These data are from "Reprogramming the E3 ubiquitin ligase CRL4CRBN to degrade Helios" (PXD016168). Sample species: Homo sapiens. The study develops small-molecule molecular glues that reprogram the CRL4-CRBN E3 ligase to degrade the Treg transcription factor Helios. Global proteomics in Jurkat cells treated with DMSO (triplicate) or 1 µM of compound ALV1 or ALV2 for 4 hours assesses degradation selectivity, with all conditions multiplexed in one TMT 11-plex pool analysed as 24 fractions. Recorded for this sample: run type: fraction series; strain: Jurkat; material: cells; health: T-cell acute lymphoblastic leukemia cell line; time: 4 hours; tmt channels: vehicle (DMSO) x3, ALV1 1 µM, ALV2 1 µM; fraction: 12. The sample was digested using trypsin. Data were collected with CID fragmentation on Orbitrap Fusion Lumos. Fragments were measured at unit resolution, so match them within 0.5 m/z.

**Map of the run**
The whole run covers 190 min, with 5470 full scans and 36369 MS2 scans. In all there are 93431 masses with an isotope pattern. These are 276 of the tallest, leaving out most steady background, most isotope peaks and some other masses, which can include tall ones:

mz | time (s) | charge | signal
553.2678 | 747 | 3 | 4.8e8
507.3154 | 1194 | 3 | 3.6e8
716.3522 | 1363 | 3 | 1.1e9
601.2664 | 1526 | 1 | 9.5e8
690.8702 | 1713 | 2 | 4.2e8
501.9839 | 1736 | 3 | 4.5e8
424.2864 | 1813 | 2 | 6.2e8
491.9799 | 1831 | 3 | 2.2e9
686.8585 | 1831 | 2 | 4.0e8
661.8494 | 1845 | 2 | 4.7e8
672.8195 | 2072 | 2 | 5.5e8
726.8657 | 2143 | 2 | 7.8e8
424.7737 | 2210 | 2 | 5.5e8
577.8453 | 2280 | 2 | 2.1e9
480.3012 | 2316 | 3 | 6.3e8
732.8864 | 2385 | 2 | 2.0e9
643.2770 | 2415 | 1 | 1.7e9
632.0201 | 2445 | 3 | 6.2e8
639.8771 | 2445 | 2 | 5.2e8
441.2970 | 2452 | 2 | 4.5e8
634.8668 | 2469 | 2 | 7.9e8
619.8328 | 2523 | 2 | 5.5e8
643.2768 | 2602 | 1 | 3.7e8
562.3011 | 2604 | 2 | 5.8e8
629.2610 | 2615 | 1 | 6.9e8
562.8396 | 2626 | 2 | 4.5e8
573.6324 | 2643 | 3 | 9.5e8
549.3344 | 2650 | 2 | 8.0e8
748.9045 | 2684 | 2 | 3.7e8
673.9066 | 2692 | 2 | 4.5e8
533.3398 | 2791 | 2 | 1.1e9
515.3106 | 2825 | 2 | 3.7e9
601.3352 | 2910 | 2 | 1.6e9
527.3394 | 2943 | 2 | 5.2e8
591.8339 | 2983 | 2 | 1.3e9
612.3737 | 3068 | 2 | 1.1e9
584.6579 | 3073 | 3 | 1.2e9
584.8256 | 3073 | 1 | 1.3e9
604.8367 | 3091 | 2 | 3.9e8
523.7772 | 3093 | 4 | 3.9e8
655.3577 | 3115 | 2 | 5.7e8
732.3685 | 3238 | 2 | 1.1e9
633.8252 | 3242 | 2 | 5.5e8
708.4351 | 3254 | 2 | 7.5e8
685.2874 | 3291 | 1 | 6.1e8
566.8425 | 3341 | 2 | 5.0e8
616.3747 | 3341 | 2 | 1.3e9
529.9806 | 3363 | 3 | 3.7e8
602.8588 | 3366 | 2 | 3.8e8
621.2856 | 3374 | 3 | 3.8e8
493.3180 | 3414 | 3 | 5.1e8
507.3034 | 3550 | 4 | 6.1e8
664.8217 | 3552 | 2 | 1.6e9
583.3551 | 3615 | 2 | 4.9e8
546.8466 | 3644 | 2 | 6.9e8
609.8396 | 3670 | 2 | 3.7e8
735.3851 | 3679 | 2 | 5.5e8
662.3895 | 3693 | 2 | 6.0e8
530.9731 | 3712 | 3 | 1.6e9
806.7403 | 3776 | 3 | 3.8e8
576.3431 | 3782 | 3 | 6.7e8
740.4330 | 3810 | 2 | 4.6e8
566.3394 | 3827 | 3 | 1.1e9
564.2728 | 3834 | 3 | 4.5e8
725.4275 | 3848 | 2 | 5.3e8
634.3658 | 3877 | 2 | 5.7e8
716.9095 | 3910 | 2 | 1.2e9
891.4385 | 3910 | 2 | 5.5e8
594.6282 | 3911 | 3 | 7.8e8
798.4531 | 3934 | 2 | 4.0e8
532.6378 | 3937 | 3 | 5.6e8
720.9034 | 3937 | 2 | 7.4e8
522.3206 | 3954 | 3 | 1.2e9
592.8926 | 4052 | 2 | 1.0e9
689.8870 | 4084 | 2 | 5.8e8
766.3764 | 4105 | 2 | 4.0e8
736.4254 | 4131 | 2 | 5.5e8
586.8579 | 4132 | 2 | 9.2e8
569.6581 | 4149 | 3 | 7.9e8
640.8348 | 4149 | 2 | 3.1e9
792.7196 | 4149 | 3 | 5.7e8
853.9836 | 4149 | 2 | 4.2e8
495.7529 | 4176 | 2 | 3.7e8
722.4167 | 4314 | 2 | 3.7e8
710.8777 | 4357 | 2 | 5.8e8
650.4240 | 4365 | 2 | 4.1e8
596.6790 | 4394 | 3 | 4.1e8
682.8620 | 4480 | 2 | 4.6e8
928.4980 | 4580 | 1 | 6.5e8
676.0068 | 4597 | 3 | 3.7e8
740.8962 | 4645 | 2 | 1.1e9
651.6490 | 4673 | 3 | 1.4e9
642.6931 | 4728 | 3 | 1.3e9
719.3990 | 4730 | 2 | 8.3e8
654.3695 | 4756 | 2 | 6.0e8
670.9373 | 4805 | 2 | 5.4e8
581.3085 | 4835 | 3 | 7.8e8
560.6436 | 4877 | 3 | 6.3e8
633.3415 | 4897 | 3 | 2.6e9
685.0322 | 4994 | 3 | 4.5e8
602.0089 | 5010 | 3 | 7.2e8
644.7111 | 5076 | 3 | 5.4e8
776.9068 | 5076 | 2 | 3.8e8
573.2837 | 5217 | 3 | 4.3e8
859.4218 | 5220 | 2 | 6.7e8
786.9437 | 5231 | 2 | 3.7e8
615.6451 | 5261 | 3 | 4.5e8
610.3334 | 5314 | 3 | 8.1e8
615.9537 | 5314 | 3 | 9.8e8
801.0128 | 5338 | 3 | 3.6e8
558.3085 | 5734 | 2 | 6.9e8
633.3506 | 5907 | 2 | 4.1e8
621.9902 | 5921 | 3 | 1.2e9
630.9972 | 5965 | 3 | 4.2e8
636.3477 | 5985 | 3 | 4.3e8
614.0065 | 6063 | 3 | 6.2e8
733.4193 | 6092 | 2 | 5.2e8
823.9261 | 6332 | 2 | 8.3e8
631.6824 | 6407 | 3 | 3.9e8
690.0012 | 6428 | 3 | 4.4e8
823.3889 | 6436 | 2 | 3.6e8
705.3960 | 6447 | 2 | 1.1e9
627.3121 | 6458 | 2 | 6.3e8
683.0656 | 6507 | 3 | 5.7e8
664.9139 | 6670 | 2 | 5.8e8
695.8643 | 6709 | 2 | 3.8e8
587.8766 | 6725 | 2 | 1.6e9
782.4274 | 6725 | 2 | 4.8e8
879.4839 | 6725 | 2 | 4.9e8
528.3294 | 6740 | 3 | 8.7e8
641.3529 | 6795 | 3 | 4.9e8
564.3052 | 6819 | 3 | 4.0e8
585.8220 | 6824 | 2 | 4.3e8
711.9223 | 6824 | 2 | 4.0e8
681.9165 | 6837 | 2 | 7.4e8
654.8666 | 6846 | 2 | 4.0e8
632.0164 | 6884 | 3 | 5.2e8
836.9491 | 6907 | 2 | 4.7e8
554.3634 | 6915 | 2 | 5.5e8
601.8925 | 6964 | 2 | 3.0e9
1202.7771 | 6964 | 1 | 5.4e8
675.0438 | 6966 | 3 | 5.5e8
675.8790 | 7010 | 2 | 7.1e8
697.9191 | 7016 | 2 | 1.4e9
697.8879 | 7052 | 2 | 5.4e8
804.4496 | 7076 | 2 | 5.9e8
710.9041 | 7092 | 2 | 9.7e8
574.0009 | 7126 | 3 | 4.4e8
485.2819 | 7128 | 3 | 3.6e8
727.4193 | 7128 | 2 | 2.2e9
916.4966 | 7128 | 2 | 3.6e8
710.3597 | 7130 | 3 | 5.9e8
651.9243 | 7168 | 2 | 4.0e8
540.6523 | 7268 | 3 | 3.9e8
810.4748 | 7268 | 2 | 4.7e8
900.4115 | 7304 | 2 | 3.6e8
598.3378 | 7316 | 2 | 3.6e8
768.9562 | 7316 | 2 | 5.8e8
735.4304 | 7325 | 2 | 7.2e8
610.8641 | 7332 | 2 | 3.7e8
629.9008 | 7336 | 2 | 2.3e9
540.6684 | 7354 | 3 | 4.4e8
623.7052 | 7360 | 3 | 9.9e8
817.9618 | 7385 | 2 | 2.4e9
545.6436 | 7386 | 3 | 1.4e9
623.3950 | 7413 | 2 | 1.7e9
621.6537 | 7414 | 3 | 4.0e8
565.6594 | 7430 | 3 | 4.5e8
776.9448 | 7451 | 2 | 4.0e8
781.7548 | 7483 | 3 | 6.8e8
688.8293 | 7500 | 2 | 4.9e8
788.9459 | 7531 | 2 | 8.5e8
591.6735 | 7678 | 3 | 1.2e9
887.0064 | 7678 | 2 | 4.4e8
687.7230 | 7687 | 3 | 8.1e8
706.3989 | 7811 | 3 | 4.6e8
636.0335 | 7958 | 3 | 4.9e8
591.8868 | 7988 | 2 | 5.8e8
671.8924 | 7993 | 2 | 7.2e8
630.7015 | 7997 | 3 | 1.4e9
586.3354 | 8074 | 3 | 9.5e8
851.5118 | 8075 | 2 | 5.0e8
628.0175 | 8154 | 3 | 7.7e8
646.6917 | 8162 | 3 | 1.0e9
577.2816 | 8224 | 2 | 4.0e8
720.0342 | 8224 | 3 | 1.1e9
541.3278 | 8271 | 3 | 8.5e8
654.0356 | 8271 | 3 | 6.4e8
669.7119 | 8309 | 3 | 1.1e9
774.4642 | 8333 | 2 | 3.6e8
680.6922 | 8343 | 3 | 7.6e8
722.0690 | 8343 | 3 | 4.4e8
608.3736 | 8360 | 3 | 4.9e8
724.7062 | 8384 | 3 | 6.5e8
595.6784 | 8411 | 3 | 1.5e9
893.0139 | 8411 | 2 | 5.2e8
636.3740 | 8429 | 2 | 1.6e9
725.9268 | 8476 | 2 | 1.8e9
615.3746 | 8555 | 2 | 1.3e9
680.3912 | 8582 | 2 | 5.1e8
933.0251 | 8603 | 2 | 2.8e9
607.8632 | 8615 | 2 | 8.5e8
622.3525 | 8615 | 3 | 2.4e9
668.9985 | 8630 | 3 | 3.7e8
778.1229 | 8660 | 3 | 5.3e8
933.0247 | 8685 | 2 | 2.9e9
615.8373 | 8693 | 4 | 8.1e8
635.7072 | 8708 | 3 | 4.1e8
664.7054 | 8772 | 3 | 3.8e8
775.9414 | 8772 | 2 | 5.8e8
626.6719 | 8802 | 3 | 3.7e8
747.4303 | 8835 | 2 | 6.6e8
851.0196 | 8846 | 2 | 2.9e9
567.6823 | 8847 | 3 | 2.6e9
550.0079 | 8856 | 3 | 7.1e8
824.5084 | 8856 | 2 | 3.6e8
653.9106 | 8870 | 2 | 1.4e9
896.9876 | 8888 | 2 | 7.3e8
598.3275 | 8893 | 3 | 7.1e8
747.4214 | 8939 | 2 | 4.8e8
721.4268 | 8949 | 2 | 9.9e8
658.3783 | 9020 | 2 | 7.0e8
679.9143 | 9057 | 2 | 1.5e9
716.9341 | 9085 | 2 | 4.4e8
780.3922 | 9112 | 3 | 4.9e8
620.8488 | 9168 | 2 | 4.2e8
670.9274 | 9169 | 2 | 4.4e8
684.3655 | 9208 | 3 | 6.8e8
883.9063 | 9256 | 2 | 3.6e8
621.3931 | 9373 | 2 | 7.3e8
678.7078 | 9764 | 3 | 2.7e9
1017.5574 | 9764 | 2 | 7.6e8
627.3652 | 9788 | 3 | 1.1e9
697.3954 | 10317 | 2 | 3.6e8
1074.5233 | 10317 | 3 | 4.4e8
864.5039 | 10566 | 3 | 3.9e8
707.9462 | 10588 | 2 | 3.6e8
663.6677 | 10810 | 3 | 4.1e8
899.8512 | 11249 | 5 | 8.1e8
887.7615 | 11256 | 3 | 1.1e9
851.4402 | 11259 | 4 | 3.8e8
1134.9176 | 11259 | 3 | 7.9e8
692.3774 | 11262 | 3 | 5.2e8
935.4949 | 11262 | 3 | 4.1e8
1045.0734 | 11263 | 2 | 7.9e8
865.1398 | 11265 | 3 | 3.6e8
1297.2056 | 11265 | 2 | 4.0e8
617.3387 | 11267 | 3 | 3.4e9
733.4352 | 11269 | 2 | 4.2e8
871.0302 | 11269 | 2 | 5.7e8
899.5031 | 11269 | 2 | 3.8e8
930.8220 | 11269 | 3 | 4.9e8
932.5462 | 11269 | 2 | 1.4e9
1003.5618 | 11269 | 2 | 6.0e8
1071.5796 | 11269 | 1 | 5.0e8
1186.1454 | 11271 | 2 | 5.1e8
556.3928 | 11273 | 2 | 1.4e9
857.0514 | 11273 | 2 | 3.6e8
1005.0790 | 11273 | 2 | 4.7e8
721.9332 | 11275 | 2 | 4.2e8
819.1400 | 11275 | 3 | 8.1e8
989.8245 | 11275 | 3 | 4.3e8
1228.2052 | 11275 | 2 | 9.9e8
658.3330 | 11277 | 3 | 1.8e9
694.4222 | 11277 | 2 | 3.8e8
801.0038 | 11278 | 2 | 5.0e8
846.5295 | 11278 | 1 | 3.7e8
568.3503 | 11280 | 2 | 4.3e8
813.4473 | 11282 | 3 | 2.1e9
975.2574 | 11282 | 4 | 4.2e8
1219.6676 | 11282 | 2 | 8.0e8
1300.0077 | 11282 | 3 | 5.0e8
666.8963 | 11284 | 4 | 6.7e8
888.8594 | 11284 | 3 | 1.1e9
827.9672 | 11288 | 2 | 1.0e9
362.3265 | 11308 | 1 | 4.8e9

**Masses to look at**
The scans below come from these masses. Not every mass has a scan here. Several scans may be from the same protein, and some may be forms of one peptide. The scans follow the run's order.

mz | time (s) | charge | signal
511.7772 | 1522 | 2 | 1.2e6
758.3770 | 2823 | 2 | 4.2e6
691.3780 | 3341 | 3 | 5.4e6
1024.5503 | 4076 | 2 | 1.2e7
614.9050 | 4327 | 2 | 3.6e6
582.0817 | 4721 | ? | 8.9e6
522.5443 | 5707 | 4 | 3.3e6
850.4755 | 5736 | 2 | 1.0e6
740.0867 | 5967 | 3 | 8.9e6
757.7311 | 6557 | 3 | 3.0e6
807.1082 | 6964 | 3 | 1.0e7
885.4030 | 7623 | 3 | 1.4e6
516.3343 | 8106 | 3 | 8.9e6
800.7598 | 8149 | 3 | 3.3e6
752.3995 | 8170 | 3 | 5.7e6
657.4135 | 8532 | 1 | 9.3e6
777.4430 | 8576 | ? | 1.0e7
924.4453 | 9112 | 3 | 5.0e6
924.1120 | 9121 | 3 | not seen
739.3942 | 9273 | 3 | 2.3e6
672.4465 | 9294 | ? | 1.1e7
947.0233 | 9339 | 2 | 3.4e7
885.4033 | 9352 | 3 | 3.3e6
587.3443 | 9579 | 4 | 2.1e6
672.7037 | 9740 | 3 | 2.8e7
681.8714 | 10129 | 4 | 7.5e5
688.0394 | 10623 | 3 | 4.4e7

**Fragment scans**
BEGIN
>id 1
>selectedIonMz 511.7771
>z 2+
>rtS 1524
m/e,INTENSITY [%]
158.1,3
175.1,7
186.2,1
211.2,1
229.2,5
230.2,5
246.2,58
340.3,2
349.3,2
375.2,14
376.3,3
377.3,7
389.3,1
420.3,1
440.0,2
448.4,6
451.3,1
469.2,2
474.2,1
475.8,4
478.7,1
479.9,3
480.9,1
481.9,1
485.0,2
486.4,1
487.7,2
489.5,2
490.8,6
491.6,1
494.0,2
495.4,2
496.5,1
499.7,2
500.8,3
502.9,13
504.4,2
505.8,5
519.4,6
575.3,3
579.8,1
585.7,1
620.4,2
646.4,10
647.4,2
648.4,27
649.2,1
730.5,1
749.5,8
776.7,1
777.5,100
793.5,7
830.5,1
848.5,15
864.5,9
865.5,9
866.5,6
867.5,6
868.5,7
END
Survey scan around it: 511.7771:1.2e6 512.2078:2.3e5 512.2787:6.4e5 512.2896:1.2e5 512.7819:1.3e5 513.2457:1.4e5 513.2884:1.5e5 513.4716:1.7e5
Assignment: (+229.16)-FAAEEAR
P(correct): 0.99
Lower-ranked matches: none found
Protein: WD repeat-containing protein 36 (WDR36, Q8NI36)
Fragment ions:
158.1  y1-NH3
175.1  y1
229.2  y2-NH3
246.2  y2
349.3  a1
375.2  y3
376.3  y3 M+1
377.3  b1
448.4  b2
502.9  parent-H2O++
519.4  b3
575.3  y5
620.4  a4
646.4  y6
647.4  y6 M+1
648.4  b4
749.5  a5
777.5  b5
848.5  b6

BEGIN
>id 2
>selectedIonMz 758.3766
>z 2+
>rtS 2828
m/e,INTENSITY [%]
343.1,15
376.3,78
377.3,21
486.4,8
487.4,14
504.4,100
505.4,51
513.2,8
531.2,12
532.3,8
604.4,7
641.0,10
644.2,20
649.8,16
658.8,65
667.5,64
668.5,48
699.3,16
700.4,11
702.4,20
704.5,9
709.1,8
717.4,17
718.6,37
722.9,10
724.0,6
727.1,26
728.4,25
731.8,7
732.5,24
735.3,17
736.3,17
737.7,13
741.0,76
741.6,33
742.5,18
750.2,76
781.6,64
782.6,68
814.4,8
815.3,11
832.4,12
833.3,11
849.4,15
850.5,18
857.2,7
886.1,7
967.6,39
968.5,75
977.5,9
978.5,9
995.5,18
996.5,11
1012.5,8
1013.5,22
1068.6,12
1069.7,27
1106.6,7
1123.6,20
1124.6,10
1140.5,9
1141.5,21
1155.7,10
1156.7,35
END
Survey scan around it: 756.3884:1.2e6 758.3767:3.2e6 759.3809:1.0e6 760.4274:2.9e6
Assignment: LSC(+57.02)STWNYQK(+229.16)
P(correct): 0.99
Lower-ranked matches: none found
Protein: WD repeat-containing protein 36 (WDR36, Q8NI36)
Fragment ions:
343.1  b3-H2O
376.3  y1
377.3  y1 M+1
486.4  y2-H2O
487.4  y2-NH3
504.4  y2
531.2  b5-H2O
658.8  y8++
667.5  y3
717.4  b6-H2O
735.3  b6
781.6  y4
832.4  b7-NH3
849.4  b7
967.6  y5
995.5  b8-NH3
996.5  b8-NH3 M+1
1012.5  b8
1068.6  y6
1123.6  b9-NH3
1124.6  b9-NH3 M+1
1140.5  b9
1155.7  y7

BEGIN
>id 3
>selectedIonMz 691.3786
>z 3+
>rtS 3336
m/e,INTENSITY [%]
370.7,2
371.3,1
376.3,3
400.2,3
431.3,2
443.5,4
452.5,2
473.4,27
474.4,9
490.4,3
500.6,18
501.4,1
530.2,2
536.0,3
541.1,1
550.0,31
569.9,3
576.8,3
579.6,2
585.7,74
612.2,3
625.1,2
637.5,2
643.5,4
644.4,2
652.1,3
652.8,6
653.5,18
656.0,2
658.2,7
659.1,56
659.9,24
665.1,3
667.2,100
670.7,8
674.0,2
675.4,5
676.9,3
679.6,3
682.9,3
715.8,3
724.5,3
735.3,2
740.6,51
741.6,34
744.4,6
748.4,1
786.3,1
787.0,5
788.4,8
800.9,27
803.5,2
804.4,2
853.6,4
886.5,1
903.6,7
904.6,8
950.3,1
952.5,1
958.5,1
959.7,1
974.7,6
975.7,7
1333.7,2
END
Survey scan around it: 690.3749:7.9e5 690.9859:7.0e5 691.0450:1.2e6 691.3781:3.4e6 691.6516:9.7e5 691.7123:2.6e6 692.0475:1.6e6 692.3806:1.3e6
Assignment: (+229.16)-SSEGSAHNVAYPGIPK(+229.16)
P(correct): 0.99
Lower-ranked matches: none found
Protein: Histone-lysine N-methyltransferase 2A (KMT2A, Q03164)
Fragment ions:
473.4  y2
474.4  y2 M+1
500.6  b8++
550.0  b9++
585.7  b10++
643.5  y4
667.2  b11++
740.6  y5
800.9  b14++
903.6  y6
974.7  y7

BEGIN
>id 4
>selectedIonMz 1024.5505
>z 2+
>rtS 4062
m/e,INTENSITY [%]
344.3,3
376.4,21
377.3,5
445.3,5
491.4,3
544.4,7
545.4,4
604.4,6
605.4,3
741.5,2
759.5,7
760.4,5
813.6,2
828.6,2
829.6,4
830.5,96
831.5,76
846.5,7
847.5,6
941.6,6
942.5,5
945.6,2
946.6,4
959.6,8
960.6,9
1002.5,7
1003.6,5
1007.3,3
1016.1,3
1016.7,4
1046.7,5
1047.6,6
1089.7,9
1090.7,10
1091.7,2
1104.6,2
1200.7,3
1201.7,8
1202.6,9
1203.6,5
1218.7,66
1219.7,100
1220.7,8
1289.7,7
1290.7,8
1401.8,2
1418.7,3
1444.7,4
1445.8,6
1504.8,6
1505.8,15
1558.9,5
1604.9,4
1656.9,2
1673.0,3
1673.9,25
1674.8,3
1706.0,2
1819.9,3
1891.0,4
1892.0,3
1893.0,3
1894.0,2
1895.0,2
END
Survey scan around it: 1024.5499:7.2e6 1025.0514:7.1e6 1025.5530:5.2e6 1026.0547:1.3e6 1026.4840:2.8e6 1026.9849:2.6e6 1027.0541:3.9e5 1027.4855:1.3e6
Assignment: (+229.16)-NTVSQSISGDPEIDK(+229.16)
P(correct): 0.99
Lower-ranked matches: none found
Protein: Eukaryotic translation initiation factor 2A (EIF2A, Q9BY44)
Fragment ions:
344.3  b1
376.4  y1
377.3  y1 M+1
445.3  b2
491.4  y2
544.4  b3
604.4  y3
605.4  y3 M+1
741.5  b5-H2O
759.5  b5
813.6  y5-NH3
828.6  b6-H2O
829.6  b6-NH3
830.5  y5
846.5  b6
941.6  b7-H2O
945.6  y6
959.6  b7
1002.5  y7
1003.6  y7 M+1
1046.7  b8
1089.7  y8
1200.7  b10-H2O
1201.7  b10-NH3
1202.6  y9
1203.6  y9 M+1
1218.7  b10
1289.7  y10
1444.7  b12
1504.8  y12
1673.0  b14

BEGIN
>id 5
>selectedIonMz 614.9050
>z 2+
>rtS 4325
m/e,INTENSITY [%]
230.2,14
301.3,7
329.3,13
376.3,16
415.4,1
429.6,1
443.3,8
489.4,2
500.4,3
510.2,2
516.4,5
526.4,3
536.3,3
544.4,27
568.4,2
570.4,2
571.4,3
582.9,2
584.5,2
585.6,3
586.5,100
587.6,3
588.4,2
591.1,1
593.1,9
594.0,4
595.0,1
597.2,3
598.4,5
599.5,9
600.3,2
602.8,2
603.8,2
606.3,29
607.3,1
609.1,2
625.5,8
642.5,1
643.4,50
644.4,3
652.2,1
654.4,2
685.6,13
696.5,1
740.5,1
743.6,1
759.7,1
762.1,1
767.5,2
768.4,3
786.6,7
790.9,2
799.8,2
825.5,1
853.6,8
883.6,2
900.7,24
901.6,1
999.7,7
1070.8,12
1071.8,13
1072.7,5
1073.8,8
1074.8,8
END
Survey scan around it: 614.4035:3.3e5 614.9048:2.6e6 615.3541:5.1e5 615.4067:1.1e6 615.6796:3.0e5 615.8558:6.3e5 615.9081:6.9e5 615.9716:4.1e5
Assignment: (+229.16)-VNTVPLK(+229.16)
P(correct): 0.99
Lower-ranked matches: none found
Protein: TBC1 domain family member 22B (TBC1D22B, Q9NU19)
Fragment ions:
301.3  a1
329.3  b1
376.3  y1
443.3  b2
489.4  y2
516.4  a3
526.4  b3-H2O
544.4  b3
568.4  y3-H2O
586.5  y3
587.6  y3 M+1
606.3  parent-H2O++
625.5  b4-H2O
643.4  b4
644.4  b4 M+1
685.6  y4
740.5  b5
786.6  y5
853.6  b6
883.6  y6-NH3
900.7  y6
901.6  y6 M+1

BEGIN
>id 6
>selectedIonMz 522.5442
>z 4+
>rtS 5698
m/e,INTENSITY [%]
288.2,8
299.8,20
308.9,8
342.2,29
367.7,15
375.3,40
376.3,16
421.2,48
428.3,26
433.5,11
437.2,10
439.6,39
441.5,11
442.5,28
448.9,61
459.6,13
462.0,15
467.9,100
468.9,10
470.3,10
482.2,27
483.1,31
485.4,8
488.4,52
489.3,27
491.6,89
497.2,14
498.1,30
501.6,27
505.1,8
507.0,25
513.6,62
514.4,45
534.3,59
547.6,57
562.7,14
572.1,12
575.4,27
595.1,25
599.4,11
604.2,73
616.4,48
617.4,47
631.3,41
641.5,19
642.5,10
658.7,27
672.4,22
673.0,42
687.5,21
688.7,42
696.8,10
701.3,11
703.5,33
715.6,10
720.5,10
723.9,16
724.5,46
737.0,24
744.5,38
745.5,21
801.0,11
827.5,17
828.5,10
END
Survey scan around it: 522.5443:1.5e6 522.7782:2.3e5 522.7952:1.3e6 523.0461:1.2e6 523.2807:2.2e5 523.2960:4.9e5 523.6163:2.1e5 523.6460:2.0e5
Assignment: (+229.16)-VLAQADHELHGAQLSLR
P(correct): 0.99
Lower-ranked matches: none found
Protein: Protein mono-ADP-ribosyltransferase PARP10 (PARP10, Q53GL7)
Fragment ions:
308.9  y5++
375.3  y3
421.2  y11+++
441.5  y8++
470.3  y4-H2O
483.1  y13+++ or b7++
485.4  a3
488.4  y4
498.1  y9++
534.3  b13+++
547.6  b8++
562.7  y10++
599.4  y5-NH3
604.2  b9++
616.4  y5
631.3  y11++
641.5  b4
642.5  b4 M+1
672.4  b10++
687.5  y6
688.7  y12++
723.9  y13++
744.5  y7
745.5  y7 M+1
827.5  b6
828.5  b6 M+1

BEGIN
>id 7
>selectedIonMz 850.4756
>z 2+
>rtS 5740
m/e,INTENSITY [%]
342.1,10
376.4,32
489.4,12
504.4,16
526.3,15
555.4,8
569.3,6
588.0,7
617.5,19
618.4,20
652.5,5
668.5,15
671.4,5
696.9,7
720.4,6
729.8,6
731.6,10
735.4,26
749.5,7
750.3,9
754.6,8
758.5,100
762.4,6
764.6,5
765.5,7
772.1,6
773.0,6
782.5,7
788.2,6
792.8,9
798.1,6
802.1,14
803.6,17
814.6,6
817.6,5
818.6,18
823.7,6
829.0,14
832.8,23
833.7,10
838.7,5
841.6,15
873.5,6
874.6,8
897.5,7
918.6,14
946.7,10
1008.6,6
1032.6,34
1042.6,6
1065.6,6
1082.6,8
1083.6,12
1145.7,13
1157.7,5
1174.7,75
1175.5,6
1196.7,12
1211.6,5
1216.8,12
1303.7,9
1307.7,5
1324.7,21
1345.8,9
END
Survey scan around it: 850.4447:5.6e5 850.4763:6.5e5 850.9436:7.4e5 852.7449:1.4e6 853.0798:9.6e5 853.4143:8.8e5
Assignment: VAAIEALNDGELQK(+229.16)
P(correct): 0.99
Lower-ranked matches: none found
Protein: Hsc70-interacting protein (ST13, P50502) (or a close relative)
Fragment ions:
376.4  y1
504.4  y2
555.4  b6
617.5  y3
668.5  b7
764.6  b8-H2O
782.5  b8
803.6  y5
841.6  parent-H2O++
897.5  b9
918.6  y6
1032.6  y7
1065.6  b11-H2O
1083.6  b11
1145.7  y8
1196.7  b12
1216.8  y9
1307.7  b13-NH3
1324.7  b13
1345.8  y10

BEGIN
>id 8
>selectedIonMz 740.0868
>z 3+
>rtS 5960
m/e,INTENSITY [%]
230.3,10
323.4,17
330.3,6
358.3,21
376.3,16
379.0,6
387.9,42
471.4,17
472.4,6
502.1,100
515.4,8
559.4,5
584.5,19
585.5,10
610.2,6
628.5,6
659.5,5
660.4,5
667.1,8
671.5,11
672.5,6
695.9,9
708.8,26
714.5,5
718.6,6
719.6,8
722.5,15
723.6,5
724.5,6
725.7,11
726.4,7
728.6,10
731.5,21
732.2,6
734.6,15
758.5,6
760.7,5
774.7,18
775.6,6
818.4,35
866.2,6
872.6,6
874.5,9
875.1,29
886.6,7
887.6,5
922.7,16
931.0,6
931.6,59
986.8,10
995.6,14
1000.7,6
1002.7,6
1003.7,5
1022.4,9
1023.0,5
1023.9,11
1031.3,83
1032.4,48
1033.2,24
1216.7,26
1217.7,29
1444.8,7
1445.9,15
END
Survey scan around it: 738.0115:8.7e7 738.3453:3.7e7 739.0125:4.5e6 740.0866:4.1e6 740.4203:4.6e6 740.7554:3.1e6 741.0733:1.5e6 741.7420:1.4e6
Assignment: (+229.16)-QLLSSQNTDLDELRK(+229.16)
P(correct): 0.99
Lower-ranked matches: none found
Protein: TBC1 domain family member 22B (TBC1D22B, Q9NU19)
Fragment ions:
323.4  y3++
330.3  a1
358.3  b1
376.3  y1
387.9  y4++
471.4  b2
472.4  b2 M+1
502.1  y6++
515.4  y2-NH3
559.4  y7++
584.5  b3
585.5  b3 M+1
610.2  y8++
628.5  y3-NH3
667.1  y9++
671.5  b4
672.5  b4 M+1
758.5  b5
774.7  y11++ or y4
818.4  y12++
872.6  y5-NH3
874.5  y13++
886.6  b6
887.6  b6 M+1
931.0  y14++
1000.7  b7
1002.7  y6
1216.7  b9
1444.8  b11

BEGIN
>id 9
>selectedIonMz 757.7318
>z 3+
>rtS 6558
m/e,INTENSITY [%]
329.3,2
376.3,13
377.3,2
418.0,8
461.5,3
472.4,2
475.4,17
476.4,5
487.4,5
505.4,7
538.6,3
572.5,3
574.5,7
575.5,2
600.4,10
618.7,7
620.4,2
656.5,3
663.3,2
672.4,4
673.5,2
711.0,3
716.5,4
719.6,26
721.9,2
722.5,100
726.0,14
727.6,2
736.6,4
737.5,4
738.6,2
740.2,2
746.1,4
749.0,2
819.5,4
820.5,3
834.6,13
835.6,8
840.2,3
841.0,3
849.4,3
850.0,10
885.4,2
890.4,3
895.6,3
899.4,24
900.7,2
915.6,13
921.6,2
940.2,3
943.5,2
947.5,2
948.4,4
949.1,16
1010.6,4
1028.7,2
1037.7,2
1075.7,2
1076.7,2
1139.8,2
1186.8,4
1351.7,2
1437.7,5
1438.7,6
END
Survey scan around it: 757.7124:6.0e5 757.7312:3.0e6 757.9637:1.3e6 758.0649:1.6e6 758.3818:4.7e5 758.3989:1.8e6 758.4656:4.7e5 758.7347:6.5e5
Assignment: (+229.16)-EISIM(+15.99)QQC(+57.02)DSPYVVK(+229.16)
P(correct): 0.99
Lower-ranked matches: none found
Protein: Serine/threonine-protein kinase 3 (STK3, Q13188)
Fragment ions:
376.3  y1
377.3  y1 M+1
418.0  y5++
461.5  y6++
472.4  b2
475.4  y2
476.4  y2 M+1
538.6  b7++
574.5  y3
575.5  y3 M+1
672.4  b4
673.5  b4 M+1
719.6  b10++
819.5  b5
834.6  y5
835.6  y5 M+1
849.4  b12++
899.4  b13++
921.6  y6
947.5  b6
1075.7  b7
1437.7  b10

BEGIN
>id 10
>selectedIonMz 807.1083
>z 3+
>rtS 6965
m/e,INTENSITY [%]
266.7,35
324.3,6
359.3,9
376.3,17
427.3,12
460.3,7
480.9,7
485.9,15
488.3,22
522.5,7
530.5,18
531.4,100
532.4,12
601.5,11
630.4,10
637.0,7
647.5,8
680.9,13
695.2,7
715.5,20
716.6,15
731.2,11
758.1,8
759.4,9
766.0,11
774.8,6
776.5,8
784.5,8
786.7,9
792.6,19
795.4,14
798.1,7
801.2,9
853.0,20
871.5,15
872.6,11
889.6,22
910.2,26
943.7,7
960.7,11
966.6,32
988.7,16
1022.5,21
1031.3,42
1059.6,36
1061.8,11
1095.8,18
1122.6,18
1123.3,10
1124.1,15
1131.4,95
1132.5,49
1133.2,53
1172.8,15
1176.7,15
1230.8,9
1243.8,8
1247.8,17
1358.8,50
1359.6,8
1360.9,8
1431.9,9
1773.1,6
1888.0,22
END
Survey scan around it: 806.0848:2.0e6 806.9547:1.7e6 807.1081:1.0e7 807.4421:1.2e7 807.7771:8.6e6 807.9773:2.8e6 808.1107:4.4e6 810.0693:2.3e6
Assignment: (+229.16)-EELNSSVAIADTALEDRK(+229.16)
P(correct): 0.99
Lower-ranked matches: none found
Protein: S1 RNA-binding domain-containing protein 1 (SRBD1, Q8N5C6)
Fragment ions:
266.7  y2++
324.3  y3++
359.3  b1
376.3  y1
460.3  a2
480.9  y6++
488.3  b2
522.5  y7-H2O++
530.5  b8++
531.4  y7++
601.5  b3
630.4  y3-NH3
647.5  y3
680.9  y10++
715.5  b4
759.4  y4-NH3
766.0  y12++ or b13++
776.5  y4
784.5  b5-H2O
853.0  y14++
871.5  b6-H2O or y5-H2O
889.6  y5 or b6
910.2  y15++
943.7  y6-NH3
960.7  y6
966.6  y16++
988.7  b7
1022.5  b17++ or y17-H2O++
1031.3  y17++
1059.6  b8
1061.8  y7
1172.8  b9
1176.7  y8
1243.8  b10
1247.8  y9
1358.8  b11
1359.6  b11 M+1
1360.9  y10
1431.9  y11
1773.1  b15
1888.0  b16

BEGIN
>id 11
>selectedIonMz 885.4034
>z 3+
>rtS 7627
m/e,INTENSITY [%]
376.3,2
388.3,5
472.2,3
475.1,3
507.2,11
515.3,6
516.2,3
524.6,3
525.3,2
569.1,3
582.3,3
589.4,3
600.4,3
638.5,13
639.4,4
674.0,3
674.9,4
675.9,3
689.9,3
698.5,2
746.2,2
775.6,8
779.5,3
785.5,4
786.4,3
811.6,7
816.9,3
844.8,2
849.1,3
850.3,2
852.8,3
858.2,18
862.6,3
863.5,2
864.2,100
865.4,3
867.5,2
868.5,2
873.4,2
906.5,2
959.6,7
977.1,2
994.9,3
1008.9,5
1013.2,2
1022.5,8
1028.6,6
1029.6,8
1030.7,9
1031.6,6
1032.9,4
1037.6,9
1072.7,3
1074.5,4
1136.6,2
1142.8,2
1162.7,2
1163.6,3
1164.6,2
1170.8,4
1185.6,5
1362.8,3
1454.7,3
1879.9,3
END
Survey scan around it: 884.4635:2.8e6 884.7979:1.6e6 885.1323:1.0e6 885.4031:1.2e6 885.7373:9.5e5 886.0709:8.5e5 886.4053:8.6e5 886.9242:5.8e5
Assignment: (+229.16)-NQC(+57.02)FGGEYM(+15.99)GEVFDHMMK(+229.16)
P(correct): 0.99
Lower-ranked matches: none found
Protein: Ubiquitin carboxyl-terminal hydrolase 9X (USP9X, Q93008) (or a close relative)
Fragment ions:
376.3  y1
507.2  y2
569.1  y7++
638.5  y3
639.4  y3 M+1
775.6  y4
779.5  b4
1022.5  b7
1037.6  y6
1074.5  b16++
1136.6  y7
1185.6  b8
1879.9  b14

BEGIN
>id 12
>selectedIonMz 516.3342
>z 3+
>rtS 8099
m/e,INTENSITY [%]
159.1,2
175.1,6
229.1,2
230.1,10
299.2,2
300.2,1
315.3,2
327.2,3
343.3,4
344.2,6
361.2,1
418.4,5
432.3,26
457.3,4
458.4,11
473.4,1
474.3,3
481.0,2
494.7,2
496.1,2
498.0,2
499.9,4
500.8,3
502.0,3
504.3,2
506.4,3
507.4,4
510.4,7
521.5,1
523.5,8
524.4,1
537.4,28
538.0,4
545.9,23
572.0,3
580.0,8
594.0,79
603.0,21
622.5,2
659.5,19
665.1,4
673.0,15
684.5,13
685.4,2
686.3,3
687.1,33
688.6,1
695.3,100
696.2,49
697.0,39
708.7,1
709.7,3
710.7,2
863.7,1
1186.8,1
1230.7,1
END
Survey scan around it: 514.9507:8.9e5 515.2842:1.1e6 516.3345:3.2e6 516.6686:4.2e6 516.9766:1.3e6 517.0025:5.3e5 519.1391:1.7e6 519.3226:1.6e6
Assignment: (+229.16)-LYK(+229.16)PILWR
P(correct): 0.99
Lower-ranked matches: none found
Protein: Condensin-2 complex subunit G2 (NCAPG2, Q86XI2)
Fragment ions:
159.1  imm(W)
175.1  y1
344.2  y2-NH3
432.3  b3++
457.3  y3-NH3
474.3  y3
506.4  b2
510.4  parent-H2O+++
537.4  b5++
594.0  b6++
603.0  y7++
684.5  y5
685.4  y5 M+1
687.1  b7++
1186.8  b6

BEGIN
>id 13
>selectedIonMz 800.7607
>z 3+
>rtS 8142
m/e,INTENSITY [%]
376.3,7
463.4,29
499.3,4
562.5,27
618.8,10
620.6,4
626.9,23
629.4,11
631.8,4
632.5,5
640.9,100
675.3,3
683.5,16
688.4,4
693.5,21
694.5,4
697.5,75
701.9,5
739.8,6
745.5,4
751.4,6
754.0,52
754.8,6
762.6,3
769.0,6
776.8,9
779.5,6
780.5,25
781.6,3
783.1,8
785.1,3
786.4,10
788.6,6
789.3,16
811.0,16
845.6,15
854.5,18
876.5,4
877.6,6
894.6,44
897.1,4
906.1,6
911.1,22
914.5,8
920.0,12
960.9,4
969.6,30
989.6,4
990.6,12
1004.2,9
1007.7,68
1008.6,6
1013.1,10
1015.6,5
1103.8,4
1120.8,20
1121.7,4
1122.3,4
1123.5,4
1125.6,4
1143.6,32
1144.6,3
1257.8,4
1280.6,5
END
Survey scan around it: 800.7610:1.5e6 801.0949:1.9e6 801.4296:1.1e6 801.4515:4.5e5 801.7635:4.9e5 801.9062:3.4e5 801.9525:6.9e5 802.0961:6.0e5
Assignment: (+229.16)-YYTEQTQHILNSMVSK(+229.16)
P(correct): 0.99
Lower-ranked matches: none found
Protein: Alpha-mannosidase 2x (MAN2A2, P49641)
Fragment ions:
376.3  y1
463.4  y2
562.5  y3
629.4  a3 or y9++
640.9  b8++
693.5  y4
694.5  y4 M+1
697.5  b9++
754.0  b10++
762.6  y5-H2O
780.5  y5
781.6  y5 M+1
786.4  b4
811.0  b11++
845.6  b12-H2O++
854.5  b12++
876.5  y6-H2O
877.6  y6-NH3
894.6  y6
911.1  b13-H2O++
914.5  b5
920.0  b13++
969.6  b14++
989.6  y7-H2O
990.6  y7-NH3
1004.2  b15-H2O++
1007.7  y7
1008.6  y7 M+1
1013.1  b15++
1015.6  b6
1103.8  y8-NH3
1120.8  y8
1121.7  y8 M+1
1125.6  b7-H2O
1143.6  b7
1144.6  b7 M+1
1257.8  y9
1280.6  b8

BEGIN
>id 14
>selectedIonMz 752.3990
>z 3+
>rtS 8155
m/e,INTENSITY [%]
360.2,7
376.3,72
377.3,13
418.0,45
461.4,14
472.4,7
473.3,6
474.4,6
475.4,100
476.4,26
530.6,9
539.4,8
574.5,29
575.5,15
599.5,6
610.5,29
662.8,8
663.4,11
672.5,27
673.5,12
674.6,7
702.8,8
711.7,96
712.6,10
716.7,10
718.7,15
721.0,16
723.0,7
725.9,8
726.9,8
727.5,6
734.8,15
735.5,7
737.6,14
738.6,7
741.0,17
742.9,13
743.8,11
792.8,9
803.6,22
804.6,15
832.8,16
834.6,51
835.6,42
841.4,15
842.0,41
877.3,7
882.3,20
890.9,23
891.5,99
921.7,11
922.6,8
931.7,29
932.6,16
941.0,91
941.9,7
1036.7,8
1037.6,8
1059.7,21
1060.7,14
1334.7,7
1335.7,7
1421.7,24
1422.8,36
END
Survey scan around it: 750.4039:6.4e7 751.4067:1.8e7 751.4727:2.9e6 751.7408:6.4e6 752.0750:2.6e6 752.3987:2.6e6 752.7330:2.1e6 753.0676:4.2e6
Against scan 9, this peptide measures about 16.00 Da lighter. Recurring here: scan 9's b4, y1, y2, y3, y5, y5++, y6 and y6++. Moved by the same mass, divided by the ion's charge: that scan's b5 to 803.6, b7 to 1059.7, b7++ to 530.6, b10 to 1421.7, b10++ to 711.7.
Assignment: (+229.16)-EISIMQQC(+57.02)DSPYVVK(+229.16)
P(correct): 0.99
Lower-ranked matches: none found
Protein: Serine/threonine-protein kinase 3 (STK3, Q13188)
Fragment ions:
376.3  y1
377.3  y1 M+1
418.0  y5++
461.4  y6++
472.4  b2
475.4  y2
476.4  y2 M+1
530.6  b7++
574.5  y3
610.5  b8++
662.8  y9++
672.5  b4
673.5  b4 M+1
711.7  b10++
726.9  y10++
737.6  y4
738.6  y4 M+1
792.8  y11++
803.6  b5
834.6  y5
841.4  b12++
890.9  b13++
921.7  y6
922.6  y6 M+1
931.7  b14-H2O++ or b6
1036.7  y7
1059.7  b7
1060.7  b7 M+1
1334.7  b9
1335.7  b9 M+1
1421.7  b10

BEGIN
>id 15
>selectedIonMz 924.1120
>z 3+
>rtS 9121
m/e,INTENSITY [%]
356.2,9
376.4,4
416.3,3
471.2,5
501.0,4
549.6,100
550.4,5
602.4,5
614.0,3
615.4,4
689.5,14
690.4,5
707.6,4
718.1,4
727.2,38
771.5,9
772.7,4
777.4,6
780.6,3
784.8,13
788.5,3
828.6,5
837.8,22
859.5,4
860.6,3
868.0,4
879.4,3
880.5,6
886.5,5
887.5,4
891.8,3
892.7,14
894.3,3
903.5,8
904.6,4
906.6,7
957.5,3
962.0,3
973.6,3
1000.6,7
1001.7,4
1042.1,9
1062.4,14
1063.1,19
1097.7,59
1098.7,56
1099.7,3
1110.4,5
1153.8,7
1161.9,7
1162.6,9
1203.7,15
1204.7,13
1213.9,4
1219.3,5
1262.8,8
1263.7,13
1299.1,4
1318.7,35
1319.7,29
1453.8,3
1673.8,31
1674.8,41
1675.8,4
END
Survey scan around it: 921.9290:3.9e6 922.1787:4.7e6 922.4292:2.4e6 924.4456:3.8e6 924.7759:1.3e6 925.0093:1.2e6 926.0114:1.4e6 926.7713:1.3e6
Assignment: (+229.16)-QWAGVDSTEDPEEPPDVSWAVAR
P(correct): 0.99
Lower-ranked matches: none found
Protein: TIR domain-containing adapter molecule 1 (TICAM1, Q8IUC6)
Fragment ions:
416.3  y4
501.0  y9++
549.6  y10++
602.4  y5
614.0  y11++
615.4  b3
689.5  y6
690.4  y6 M+1
727.2  y13++
771.5  b5
772.7  b5 M+1
784.8  y14++
788.5  y7
828.6  b13-H2O++
837.8  b13++
903.5  y8
904.6  y8 M+1
973.6  b7
1097.7  y10
1203.7  b9
1204.7  b9 M+1
1318.7  b10
1319.7  b10 M+1
1673.8  b13

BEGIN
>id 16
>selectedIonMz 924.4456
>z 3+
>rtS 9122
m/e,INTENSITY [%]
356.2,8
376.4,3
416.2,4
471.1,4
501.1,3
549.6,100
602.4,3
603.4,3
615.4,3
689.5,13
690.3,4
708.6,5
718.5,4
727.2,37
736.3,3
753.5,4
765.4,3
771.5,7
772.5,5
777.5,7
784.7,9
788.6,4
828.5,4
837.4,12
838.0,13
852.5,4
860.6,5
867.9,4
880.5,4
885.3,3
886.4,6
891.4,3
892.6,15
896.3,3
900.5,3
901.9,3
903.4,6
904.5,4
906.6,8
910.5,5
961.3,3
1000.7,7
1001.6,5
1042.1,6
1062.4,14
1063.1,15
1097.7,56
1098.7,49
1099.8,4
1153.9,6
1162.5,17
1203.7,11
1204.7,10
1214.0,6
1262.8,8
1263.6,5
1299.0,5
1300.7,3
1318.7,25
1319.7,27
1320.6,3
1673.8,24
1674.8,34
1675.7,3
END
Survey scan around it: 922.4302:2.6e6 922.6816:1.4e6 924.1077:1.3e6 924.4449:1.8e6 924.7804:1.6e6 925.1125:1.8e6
Assignment: (+229.16)-QWAGVDSTEDPEEPPDVSWAVAR at M+1
P(correct): 0.99
Lower-ranked matches: none found
Protein: TIR domain-containing adapter molecule 1 (TICAM1, Q8IUC6)
Fragment ions:
416.2  y4
549.6  y10++
602.4  y5
615.4  b3
689.5  y6
690.3  y6 M+1
708.6  b11++
727.2  y13++
753.5  b5-H2O
784.7  y14++
788.6  y7
828.5  b13-H2O++
837.4  b13++
903.4  y8
904.5  y8 M+1
1097.7  y10
1098.7  y10 M+1
1203.7  b9
1204.7  b9 M+1
1300.7  b10-H2O
1318.7  b10
1673.8  b13

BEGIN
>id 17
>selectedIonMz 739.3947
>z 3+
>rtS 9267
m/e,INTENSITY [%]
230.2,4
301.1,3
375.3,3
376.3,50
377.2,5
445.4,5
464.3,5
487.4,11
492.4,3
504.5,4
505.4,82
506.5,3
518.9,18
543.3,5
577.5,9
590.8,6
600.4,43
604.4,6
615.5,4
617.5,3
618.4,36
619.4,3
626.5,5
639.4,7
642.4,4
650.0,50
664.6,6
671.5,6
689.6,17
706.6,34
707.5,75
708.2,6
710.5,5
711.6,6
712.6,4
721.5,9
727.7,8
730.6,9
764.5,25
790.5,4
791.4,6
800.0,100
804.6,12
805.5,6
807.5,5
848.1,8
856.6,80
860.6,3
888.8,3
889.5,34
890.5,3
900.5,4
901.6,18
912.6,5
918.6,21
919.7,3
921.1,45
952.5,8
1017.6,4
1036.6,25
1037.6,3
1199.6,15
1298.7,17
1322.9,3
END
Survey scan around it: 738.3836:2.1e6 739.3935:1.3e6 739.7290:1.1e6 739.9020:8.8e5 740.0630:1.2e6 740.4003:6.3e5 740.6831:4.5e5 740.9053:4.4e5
Assignment: (+229.16)-M(+15.99)QVEGVFYVNDALEK(+229.16)
P(correct): 0.99
Lower-ranked matches: none found
Protein: RNA-splicing ligase RtcB homolog (RTCB, Q9Y3I0)
Fragment ions:
376.3  y1
487.4  y2-H2O or b2-H2O
505.4  y2
506.5  y2 M+1
518.9  b7++
590.8  y8++
600.4  b8++
604.4  b3
618.4  y3
619.4  y3 M+1
650.0  b9++
664.6  y9++
671.5  y4-H2O
689.6  y4
764.5  b11++
790.5  b5
800.0  b12++
804.6  y5
805.5  y5 M+1
856.6  y13++ or b13++
889.5  b6
890.5  b6 M+1
900.5  y6-H2O
901.6  y6-NH3
918.6  y6
919.7  y6 M+1
1017.6  y7
1036.6  b7
1037.6  b7 M+1
1199.6  b8
1298.7  b9

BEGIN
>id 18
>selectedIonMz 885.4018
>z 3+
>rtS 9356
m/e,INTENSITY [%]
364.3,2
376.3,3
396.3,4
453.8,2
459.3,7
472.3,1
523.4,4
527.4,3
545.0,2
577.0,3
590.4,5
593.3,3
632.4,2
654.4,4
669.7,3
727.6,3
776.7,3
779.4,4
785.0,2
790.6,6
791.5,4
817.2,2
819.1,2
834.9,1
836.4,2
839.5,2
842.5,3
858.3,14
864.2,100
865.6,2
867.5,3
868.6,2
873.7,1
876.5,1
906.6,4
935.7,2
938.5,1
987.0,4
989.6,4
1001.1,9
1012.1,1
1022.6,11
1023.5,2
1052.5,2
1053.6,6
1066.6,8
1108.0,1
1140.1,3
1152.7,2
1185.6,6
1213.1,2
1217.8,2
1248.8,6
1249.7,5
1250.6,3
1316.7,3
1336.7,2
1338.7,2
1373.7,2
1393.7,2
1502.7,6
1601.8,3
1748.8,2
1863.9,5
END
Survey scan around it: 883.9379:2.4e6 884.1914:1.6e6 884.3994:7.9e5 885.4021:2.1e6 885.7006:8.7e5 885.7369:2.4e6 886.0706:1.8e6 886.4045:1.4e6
Same precursor as scan 11, but 29 min later. A modification may sit on another residue here, which would move the fragments between the two sites. Shared peaks include scan 11's b4, b7, b8 and y1.
Assignment: (+229.16)-NQC(+57.02)FGGEYMGEVFDHMM(+15.99)K(+229.16)
P(correct): 0.95
Lower-ranked matches: none found
Protein: Ubiquitin carboxyl-terminal hydrolase 9X (USP9X, Q93008) (or a close relative)
Fragment ions:
376.3  y1
396.3  y4++
472.3  b2
523.4  y2
527.4  y6++
577.0  y7++
593.3  b8++
632.4  b3
654.4  y3
779.4  b4
817.2  y11++
836.4  b5
906.6  y5
1001.1  b15++
1022.6  b7
1023.5  b7 M+1
1053.6  y6
1066.6  b16++
1140.1  b17++
1152.7  y7
1185.6  b8
1316.7  b9
1338.7  y9
1373.7  b10
1502.7  b11
1601.8  b12
1748.8  b13
1863.9  b14

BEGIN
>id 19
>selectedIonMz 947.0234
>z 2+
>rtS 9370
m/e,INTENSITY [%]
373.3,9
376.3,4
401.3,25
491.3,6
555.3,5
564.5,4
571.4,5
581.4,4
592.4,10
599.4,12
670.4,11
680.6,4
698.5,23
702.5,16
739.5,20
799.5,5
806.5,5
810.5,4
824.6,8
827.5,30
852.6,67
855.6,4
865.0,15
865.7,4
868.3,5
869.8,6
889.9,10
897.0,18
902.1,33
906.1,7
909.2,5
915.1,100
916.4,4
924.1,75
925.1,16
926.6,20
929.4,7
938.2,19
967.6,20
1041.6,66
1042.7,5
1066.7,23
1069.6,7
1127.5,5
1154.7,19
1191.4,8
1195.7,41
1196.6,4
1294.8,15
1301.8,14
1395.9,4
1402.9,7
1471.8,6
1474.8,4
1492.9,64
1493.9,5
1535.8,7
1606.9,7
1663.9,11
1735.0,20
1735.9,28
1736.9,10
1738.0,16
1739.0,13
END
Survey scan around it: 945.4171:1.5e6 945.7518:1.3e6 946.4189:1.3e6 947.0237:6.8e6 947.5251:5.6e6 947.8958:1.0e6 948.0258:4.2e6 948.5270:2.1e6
Assignment: (+229.16)-GNPTVEVDLFTS(+27.99)K(+229.16)
P(correct): 0.90
Lower-ranked matches: none found
Protein: Alpha-enolase (ENO1, P06733)
Fragment ions:
373.3  a2
376.3  y1
401.3  b2
491.3  y2
571.4  a4
581.4  b4-H2O
592.4  y3
599.4  b4
670.4  a5
680.6  b5-H2O
698.5  b5
739.5  y4
799.5  a6
810.5  b6-NH3
827.5  b6
852.6  y5
926.6  b7
938.2  parent-H2O++
967.6  y6
1041.6  b8
1042.7  b8 M+1
1066.7  y7
1154.7  b9
1195.7  y8
1196.6  y8 M+1
1294.8  y9
1301.8  b10
1395.9  y10
1402.9  b11
1474.8  y11-H2O
1492.9  y11
1493.9  y11 M+1
1606.9  y12

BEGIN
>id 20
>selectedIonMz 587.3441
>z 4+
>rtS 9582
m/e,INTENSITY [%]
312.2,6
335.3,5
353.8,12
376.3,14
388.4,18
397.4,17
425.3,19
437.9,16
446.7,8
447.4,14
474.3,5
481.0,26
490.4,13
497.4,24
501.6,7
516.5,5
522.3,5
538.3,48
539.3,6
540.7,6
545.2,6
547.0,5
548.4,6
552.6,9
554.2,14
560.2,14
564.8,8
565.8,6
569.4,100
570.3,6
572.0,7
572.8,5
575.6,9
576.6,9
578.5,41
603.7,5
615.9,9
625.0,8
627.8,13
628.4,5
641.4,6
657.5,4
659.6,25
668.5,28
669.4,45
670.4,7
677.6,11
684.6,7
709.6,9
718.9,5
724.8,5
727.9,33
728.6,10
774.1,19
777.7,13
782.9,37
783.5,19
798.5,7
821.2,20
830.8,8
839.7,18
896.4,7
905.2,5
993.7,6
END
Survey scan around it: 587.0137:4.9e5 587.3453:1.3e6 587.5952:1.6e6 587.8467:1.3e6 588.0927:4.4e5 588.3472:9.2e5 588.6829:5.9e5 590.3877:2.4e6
Assignment: (+229.16)-ILIHSVSLSSSPNIMLLHR
P(correct): 0.99
Lower-ranked matches: none found
Protein: WD repeat-containing protein 36 (WDR36, Q8NI36)
Fragment ions:
312.2  y2
335.3  y5++
353.8  b4++
397.4  b5++
425.3  y3
490.4  b7++
497.4  y8++
538.3  y4
539.3  y4 M+1
569.4  b3
570.3  b3 M+1
627.8  y11++
668.5  b11-H2O++
669.4  y5
670.4  y5 M+1
677.6  b11++
684.6  y12++
727.9  y13++
774.1  b13-H2O++
777.7  y14++
782.9  b13++
821.2  y15++
839.7  b14++
905.2  b15++

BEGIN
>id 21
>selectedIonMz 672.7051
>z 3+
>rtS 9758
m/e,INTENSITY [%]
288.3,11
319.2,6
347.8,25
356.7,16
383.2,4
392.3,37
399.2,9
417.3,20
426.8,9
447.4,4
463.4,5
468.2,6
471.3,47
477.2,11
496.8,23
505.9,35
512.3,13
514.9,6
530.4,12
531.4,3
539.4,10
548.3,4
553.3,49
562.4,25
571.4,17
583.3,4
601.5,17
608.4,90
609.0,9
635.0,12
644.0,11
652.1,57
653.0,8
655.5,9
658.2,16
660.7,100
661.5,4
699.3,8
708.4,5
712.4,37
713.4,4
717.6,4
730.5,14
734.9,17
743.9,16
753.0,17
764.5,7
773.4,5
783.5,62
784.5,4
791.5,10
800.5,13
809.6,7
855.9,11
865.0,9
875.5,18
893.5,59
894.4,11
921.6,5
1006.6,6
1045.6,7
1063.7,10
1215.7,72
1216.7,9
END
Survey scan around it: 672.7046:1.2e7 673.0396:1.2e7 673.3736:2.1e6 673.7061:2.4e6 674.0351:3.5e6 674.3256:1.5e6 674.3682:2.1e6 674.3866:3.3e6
Assignment: (+229.16)-AAVPSGAS(-18.01)TGIYEALELR
P(correct): 0.55
Lower-ranked matches: (+229.16)-AAVPSGAST(-18.01)GIYEALELR 0.35
The peaks do not settle the modification site.
Protein: Alpha-enolase (ENO1, P06733) (or a close relative)
Fragment ions (best match):
288.3  y2
392.3  b7++
399.2  y3-H2O
417.3  y3
426.8  b8++
447.4  y7++
468.2  b9-H2O++
471.3  b3
477.2  b9++
505.9  b10++
512.3  y4-H2O
530.4  y4
531.4  y4 M+1
553.3  b11-H2O++
562.4  b11++
601.5  y5
608.4  y11-H2O++
635.0  b12-H2O++
644.0  b12++ or y12-H2O++
655.5  b5
699.3  b13-H2O++
708.4  b13++
712.4  b6
730.5  y6
734.9  b14-H2O++
743.9  b14++
764.5  y15-H2O++
773.4  y15++
783.5  b7
784.5  b7 M+1
791.5  b15-H2O++
800.5  b15++
865.0  b16++
875.5  y7-H2O
893.5  y7
894.4  y7 M+1
921.6  b17++
1006.6  y8
1045.6  y9-H2O
1063.7  y9

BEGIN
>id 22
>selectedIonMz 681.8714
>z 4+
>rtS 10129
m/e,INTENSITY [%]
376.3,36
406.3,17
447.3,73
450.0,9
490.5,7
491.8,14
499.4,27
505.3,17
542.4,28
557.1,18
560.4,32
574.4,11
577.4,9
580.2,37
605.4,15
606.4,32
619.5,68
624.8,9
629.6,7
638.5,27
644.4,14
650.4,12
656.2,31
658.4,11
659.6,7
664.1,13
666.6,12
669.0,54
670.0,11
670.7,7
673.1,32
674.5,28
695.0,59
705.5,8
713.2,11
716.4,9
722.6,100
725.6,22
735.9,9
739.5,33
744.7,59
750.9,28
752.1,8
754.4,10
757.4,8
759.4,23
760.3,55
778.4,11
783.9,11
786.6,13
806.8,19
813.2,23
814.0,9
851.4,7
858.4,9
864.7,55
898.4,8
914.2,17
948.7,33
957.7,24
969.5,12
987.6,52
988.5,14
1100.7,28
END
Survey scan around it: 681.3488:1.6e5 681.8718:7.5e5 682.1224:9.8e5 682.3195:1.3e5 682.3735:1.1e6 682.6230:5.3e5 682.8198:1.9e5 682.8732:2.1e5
Assignment: (+229.16)-TTPDDLDLHVIYDVSHNIAK(+229.16)
P(correct): 0.99
Lower-ranked matches: none found
Protein: RNA-splicing ligase RtcB homolog (RTCB, Q9Y3I0)
Fragment ions:
376.3  y1
406.3  y5++
447.3  y2
499.4  y7++
542.4  y3-H2O or y12+++
560.4  y3
580.2  y13+++
619.5  b9++
638.5  y9++
644.4  b4
656.2  y15+++
669.0  b10++
674.5  y4
695.0  y10++
722.6  b17+++
725.6  b11++
744.7  y11++
759.4  b5
760.3  b18+++
813.2  y12++
864.7  b13++
898.4  y6
914.2  b14++
948.7  b15-H2O++
957.7  b15++
969.5  b7-H2O
987.6  b7
988.5  b7 M+1
1100.7  b8

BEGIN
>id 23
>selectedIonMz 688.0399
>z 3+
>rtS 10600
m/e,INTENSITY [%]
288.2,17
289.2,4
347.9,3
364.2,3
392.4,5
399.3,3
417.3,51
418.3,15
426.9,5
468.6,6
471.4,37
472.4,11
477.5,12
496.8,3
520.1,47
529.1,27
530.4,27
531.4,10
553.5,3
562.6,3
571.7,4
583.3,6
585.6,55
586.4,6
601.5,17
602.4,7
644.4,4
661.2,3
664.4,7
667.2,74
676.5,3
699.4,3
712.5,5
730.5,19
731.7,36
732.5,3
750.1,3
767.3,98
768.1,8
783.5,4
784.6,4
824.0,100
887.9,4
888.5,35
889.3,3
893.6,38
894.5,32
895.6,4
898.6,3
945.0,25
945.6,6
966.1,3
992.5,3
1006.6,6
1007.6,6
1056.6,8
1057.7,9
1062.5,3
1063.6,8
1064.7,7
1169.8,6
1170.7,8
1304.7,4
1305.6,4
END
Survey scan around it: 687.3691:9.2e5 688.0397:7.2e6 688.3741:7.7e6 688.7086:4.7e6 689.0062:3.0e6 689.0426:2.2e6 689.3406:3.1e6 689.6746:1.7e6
Assignment: (+229.16)-AAVPSGAS(+27.99)TGIYEALELR
P(correct): 0.60
Lower-ranked matches: (+229.16)-AAVPSGAST(+27.99)GIYEALELR 0.20; (+229.16)-AAVPS(+27.99)GASTGIYEALELR 0.05
The peaks do not settle the modification site.
Protein: Alpha-enolase (ENO1, P06733) (or a close relative)
Fragment ions (best match):
288.2  y2
399.3  y3-H2O
417.3  y3
418.3  y3 M+1
471.4  b3
472.4  b3 M+1
520.1  b10-H2O++
529.1  b10++
530.4  y4
531.4  y4 M+1
585.6  b11++
601.5  y5
602.4  y5 M+1
667.2  b12++
730.5  y6
731.7  b13++
767.3  b14++
783.5  b7
893.6  y7
898.6  b8
945.0  b17++
1006.6  y8
1056.6  b10
1063.6  y9
1169.8  b11

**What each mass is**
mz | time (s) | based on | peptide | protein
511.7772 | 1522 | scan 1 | (+229.16)-FAAEEAR | WDR36
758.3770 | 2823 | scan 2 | LSC(+57.02)STWNYQK(+229.16) | WDR36
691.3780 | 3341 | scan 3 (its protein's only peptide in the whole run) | (+229.16)-SSEGSAHNVAYPGIPK(+229.16) | KMT2A (rests on one peptide)
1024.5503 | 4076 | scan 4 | (+229.16)-NTVSQSISGDPEIDK(+229.16) | EIF2A
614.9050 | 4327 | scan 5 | (+229.16)-VNTVPLK(+229.16) | TBC1D22B
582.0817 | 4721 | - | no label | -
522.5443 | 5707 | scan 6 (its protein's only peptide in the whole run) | (+229.16)-VLAQADHELHGAQLSLR | PARP10 (rests on one peptide)
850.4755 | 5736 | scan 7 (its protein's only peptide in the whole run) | VAAIEALNDGELQK(+229.16) | ST13 (or a close relative) (rests on one peptide)
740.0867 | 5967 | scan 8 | (+229.16)-QLLSSQNTDLDELRK(+229.16) | TBC1D22B
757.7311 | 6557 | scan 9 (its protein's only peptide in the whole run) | (+229.16)-EISIM(+15.99)QQC(+57.02)DSPYVVK(+229.16) | STK3 (rests on one peptide)
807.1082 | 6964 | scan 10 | (+229.16)-EELNSSVAIADTALEDRK(+229.16) | SRBD1
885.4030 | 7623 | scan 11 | (+229.16)-NQC(+57.02)FGGEYM(+15.99)GEVFDHMMK(+229.16) | USP9X (or a close relative)
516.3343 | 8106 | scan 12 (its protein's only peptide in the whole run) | (+229.16)-LYK(+229.16)PILWR | NCAPG2 (rests on one peptide)
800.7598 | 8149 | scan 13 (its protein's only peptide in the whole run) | (+229.16)-YYTEQTQHILNSMVSK(+229.16) | MAN2A2 (rests on one peptide)
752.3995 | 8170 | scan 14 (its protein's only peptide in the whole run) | (+229.16)-EISIMQQC(+57.02)DSPYVVK(+229.16) | STK3 (rests on one peptide)
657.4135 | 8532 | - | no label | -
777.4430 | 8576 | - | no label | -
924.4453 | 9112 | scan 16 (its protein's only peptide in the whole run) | (+229.16)-QWAGVDSTEDPEEPPDVSWAVAR at M+1 | TICAM1 (rests on one peptide)
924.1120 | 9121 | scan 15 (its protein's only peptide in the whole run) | (+229.16)-QWAGVDSTEDPEEPPDVSWAVAR | TICAM1 (rests on one peptide)
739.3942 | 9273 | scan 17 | (+229.16)-M(+15.99)QVEGVFYVNDALEK(+229.16) | RTCB
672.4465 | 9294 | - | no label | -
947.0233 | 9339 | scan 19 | (+229.16)-GNPTVEVDLFTS(+27.99)K(+229.16) | ENO1
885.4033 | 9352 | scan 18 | (+229.16)-NQC(+57.02)FGGEYMGEVFDHMM(+15.99)K(+229.16) | USP9X (or a close relative)
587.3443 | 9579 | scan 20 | (+229.16)-ILIHSVSLSSSPNIMLLHR | WDR36
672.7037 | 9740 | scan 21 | (+229.16)-AAVPSGAS(-18.01)TGIYEALELR (site uncertain) | ENO1 (or a close relative)
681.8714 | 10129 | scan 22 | (+229.16)-TTPDDLDLHVIYDVSHNIAK(+229.16) | RTCB
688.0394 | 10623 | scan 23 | (+229.16)-AAVPSGAS(+27.99)TGIYEALELR (site uncertain) | ENO1 (or a close relative)

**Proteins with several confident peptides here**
- Scans 1, 2 and 20: 3 peptides of WD repeat-containing protein 36 (WDR36, Q8NI36). These scans cover residues 391-397, 412-421 and 516-534 of its 895 residues.
- Scans 5 and 8: 2 peptides of TBC1 domain family member 22B (TBC1D22B, Q9NU19). These scans cover residues 46-52 and 191-205 of its 505 residues.
- Scans 17 and 22: 2 peptides of RNA-splicing ligase RtcB homolog (RTCB, Q9Y3I0). These scans cover residues 30-44 and 338-357 of its 505 residues.
- Scans 19, 21 and 23: 2 peptides of Alpha-enolase (ENO1, P06733). These scans cover residues 16-28 and 33-50 of its 434 residues. 1 of the peptides could also come from a close relative.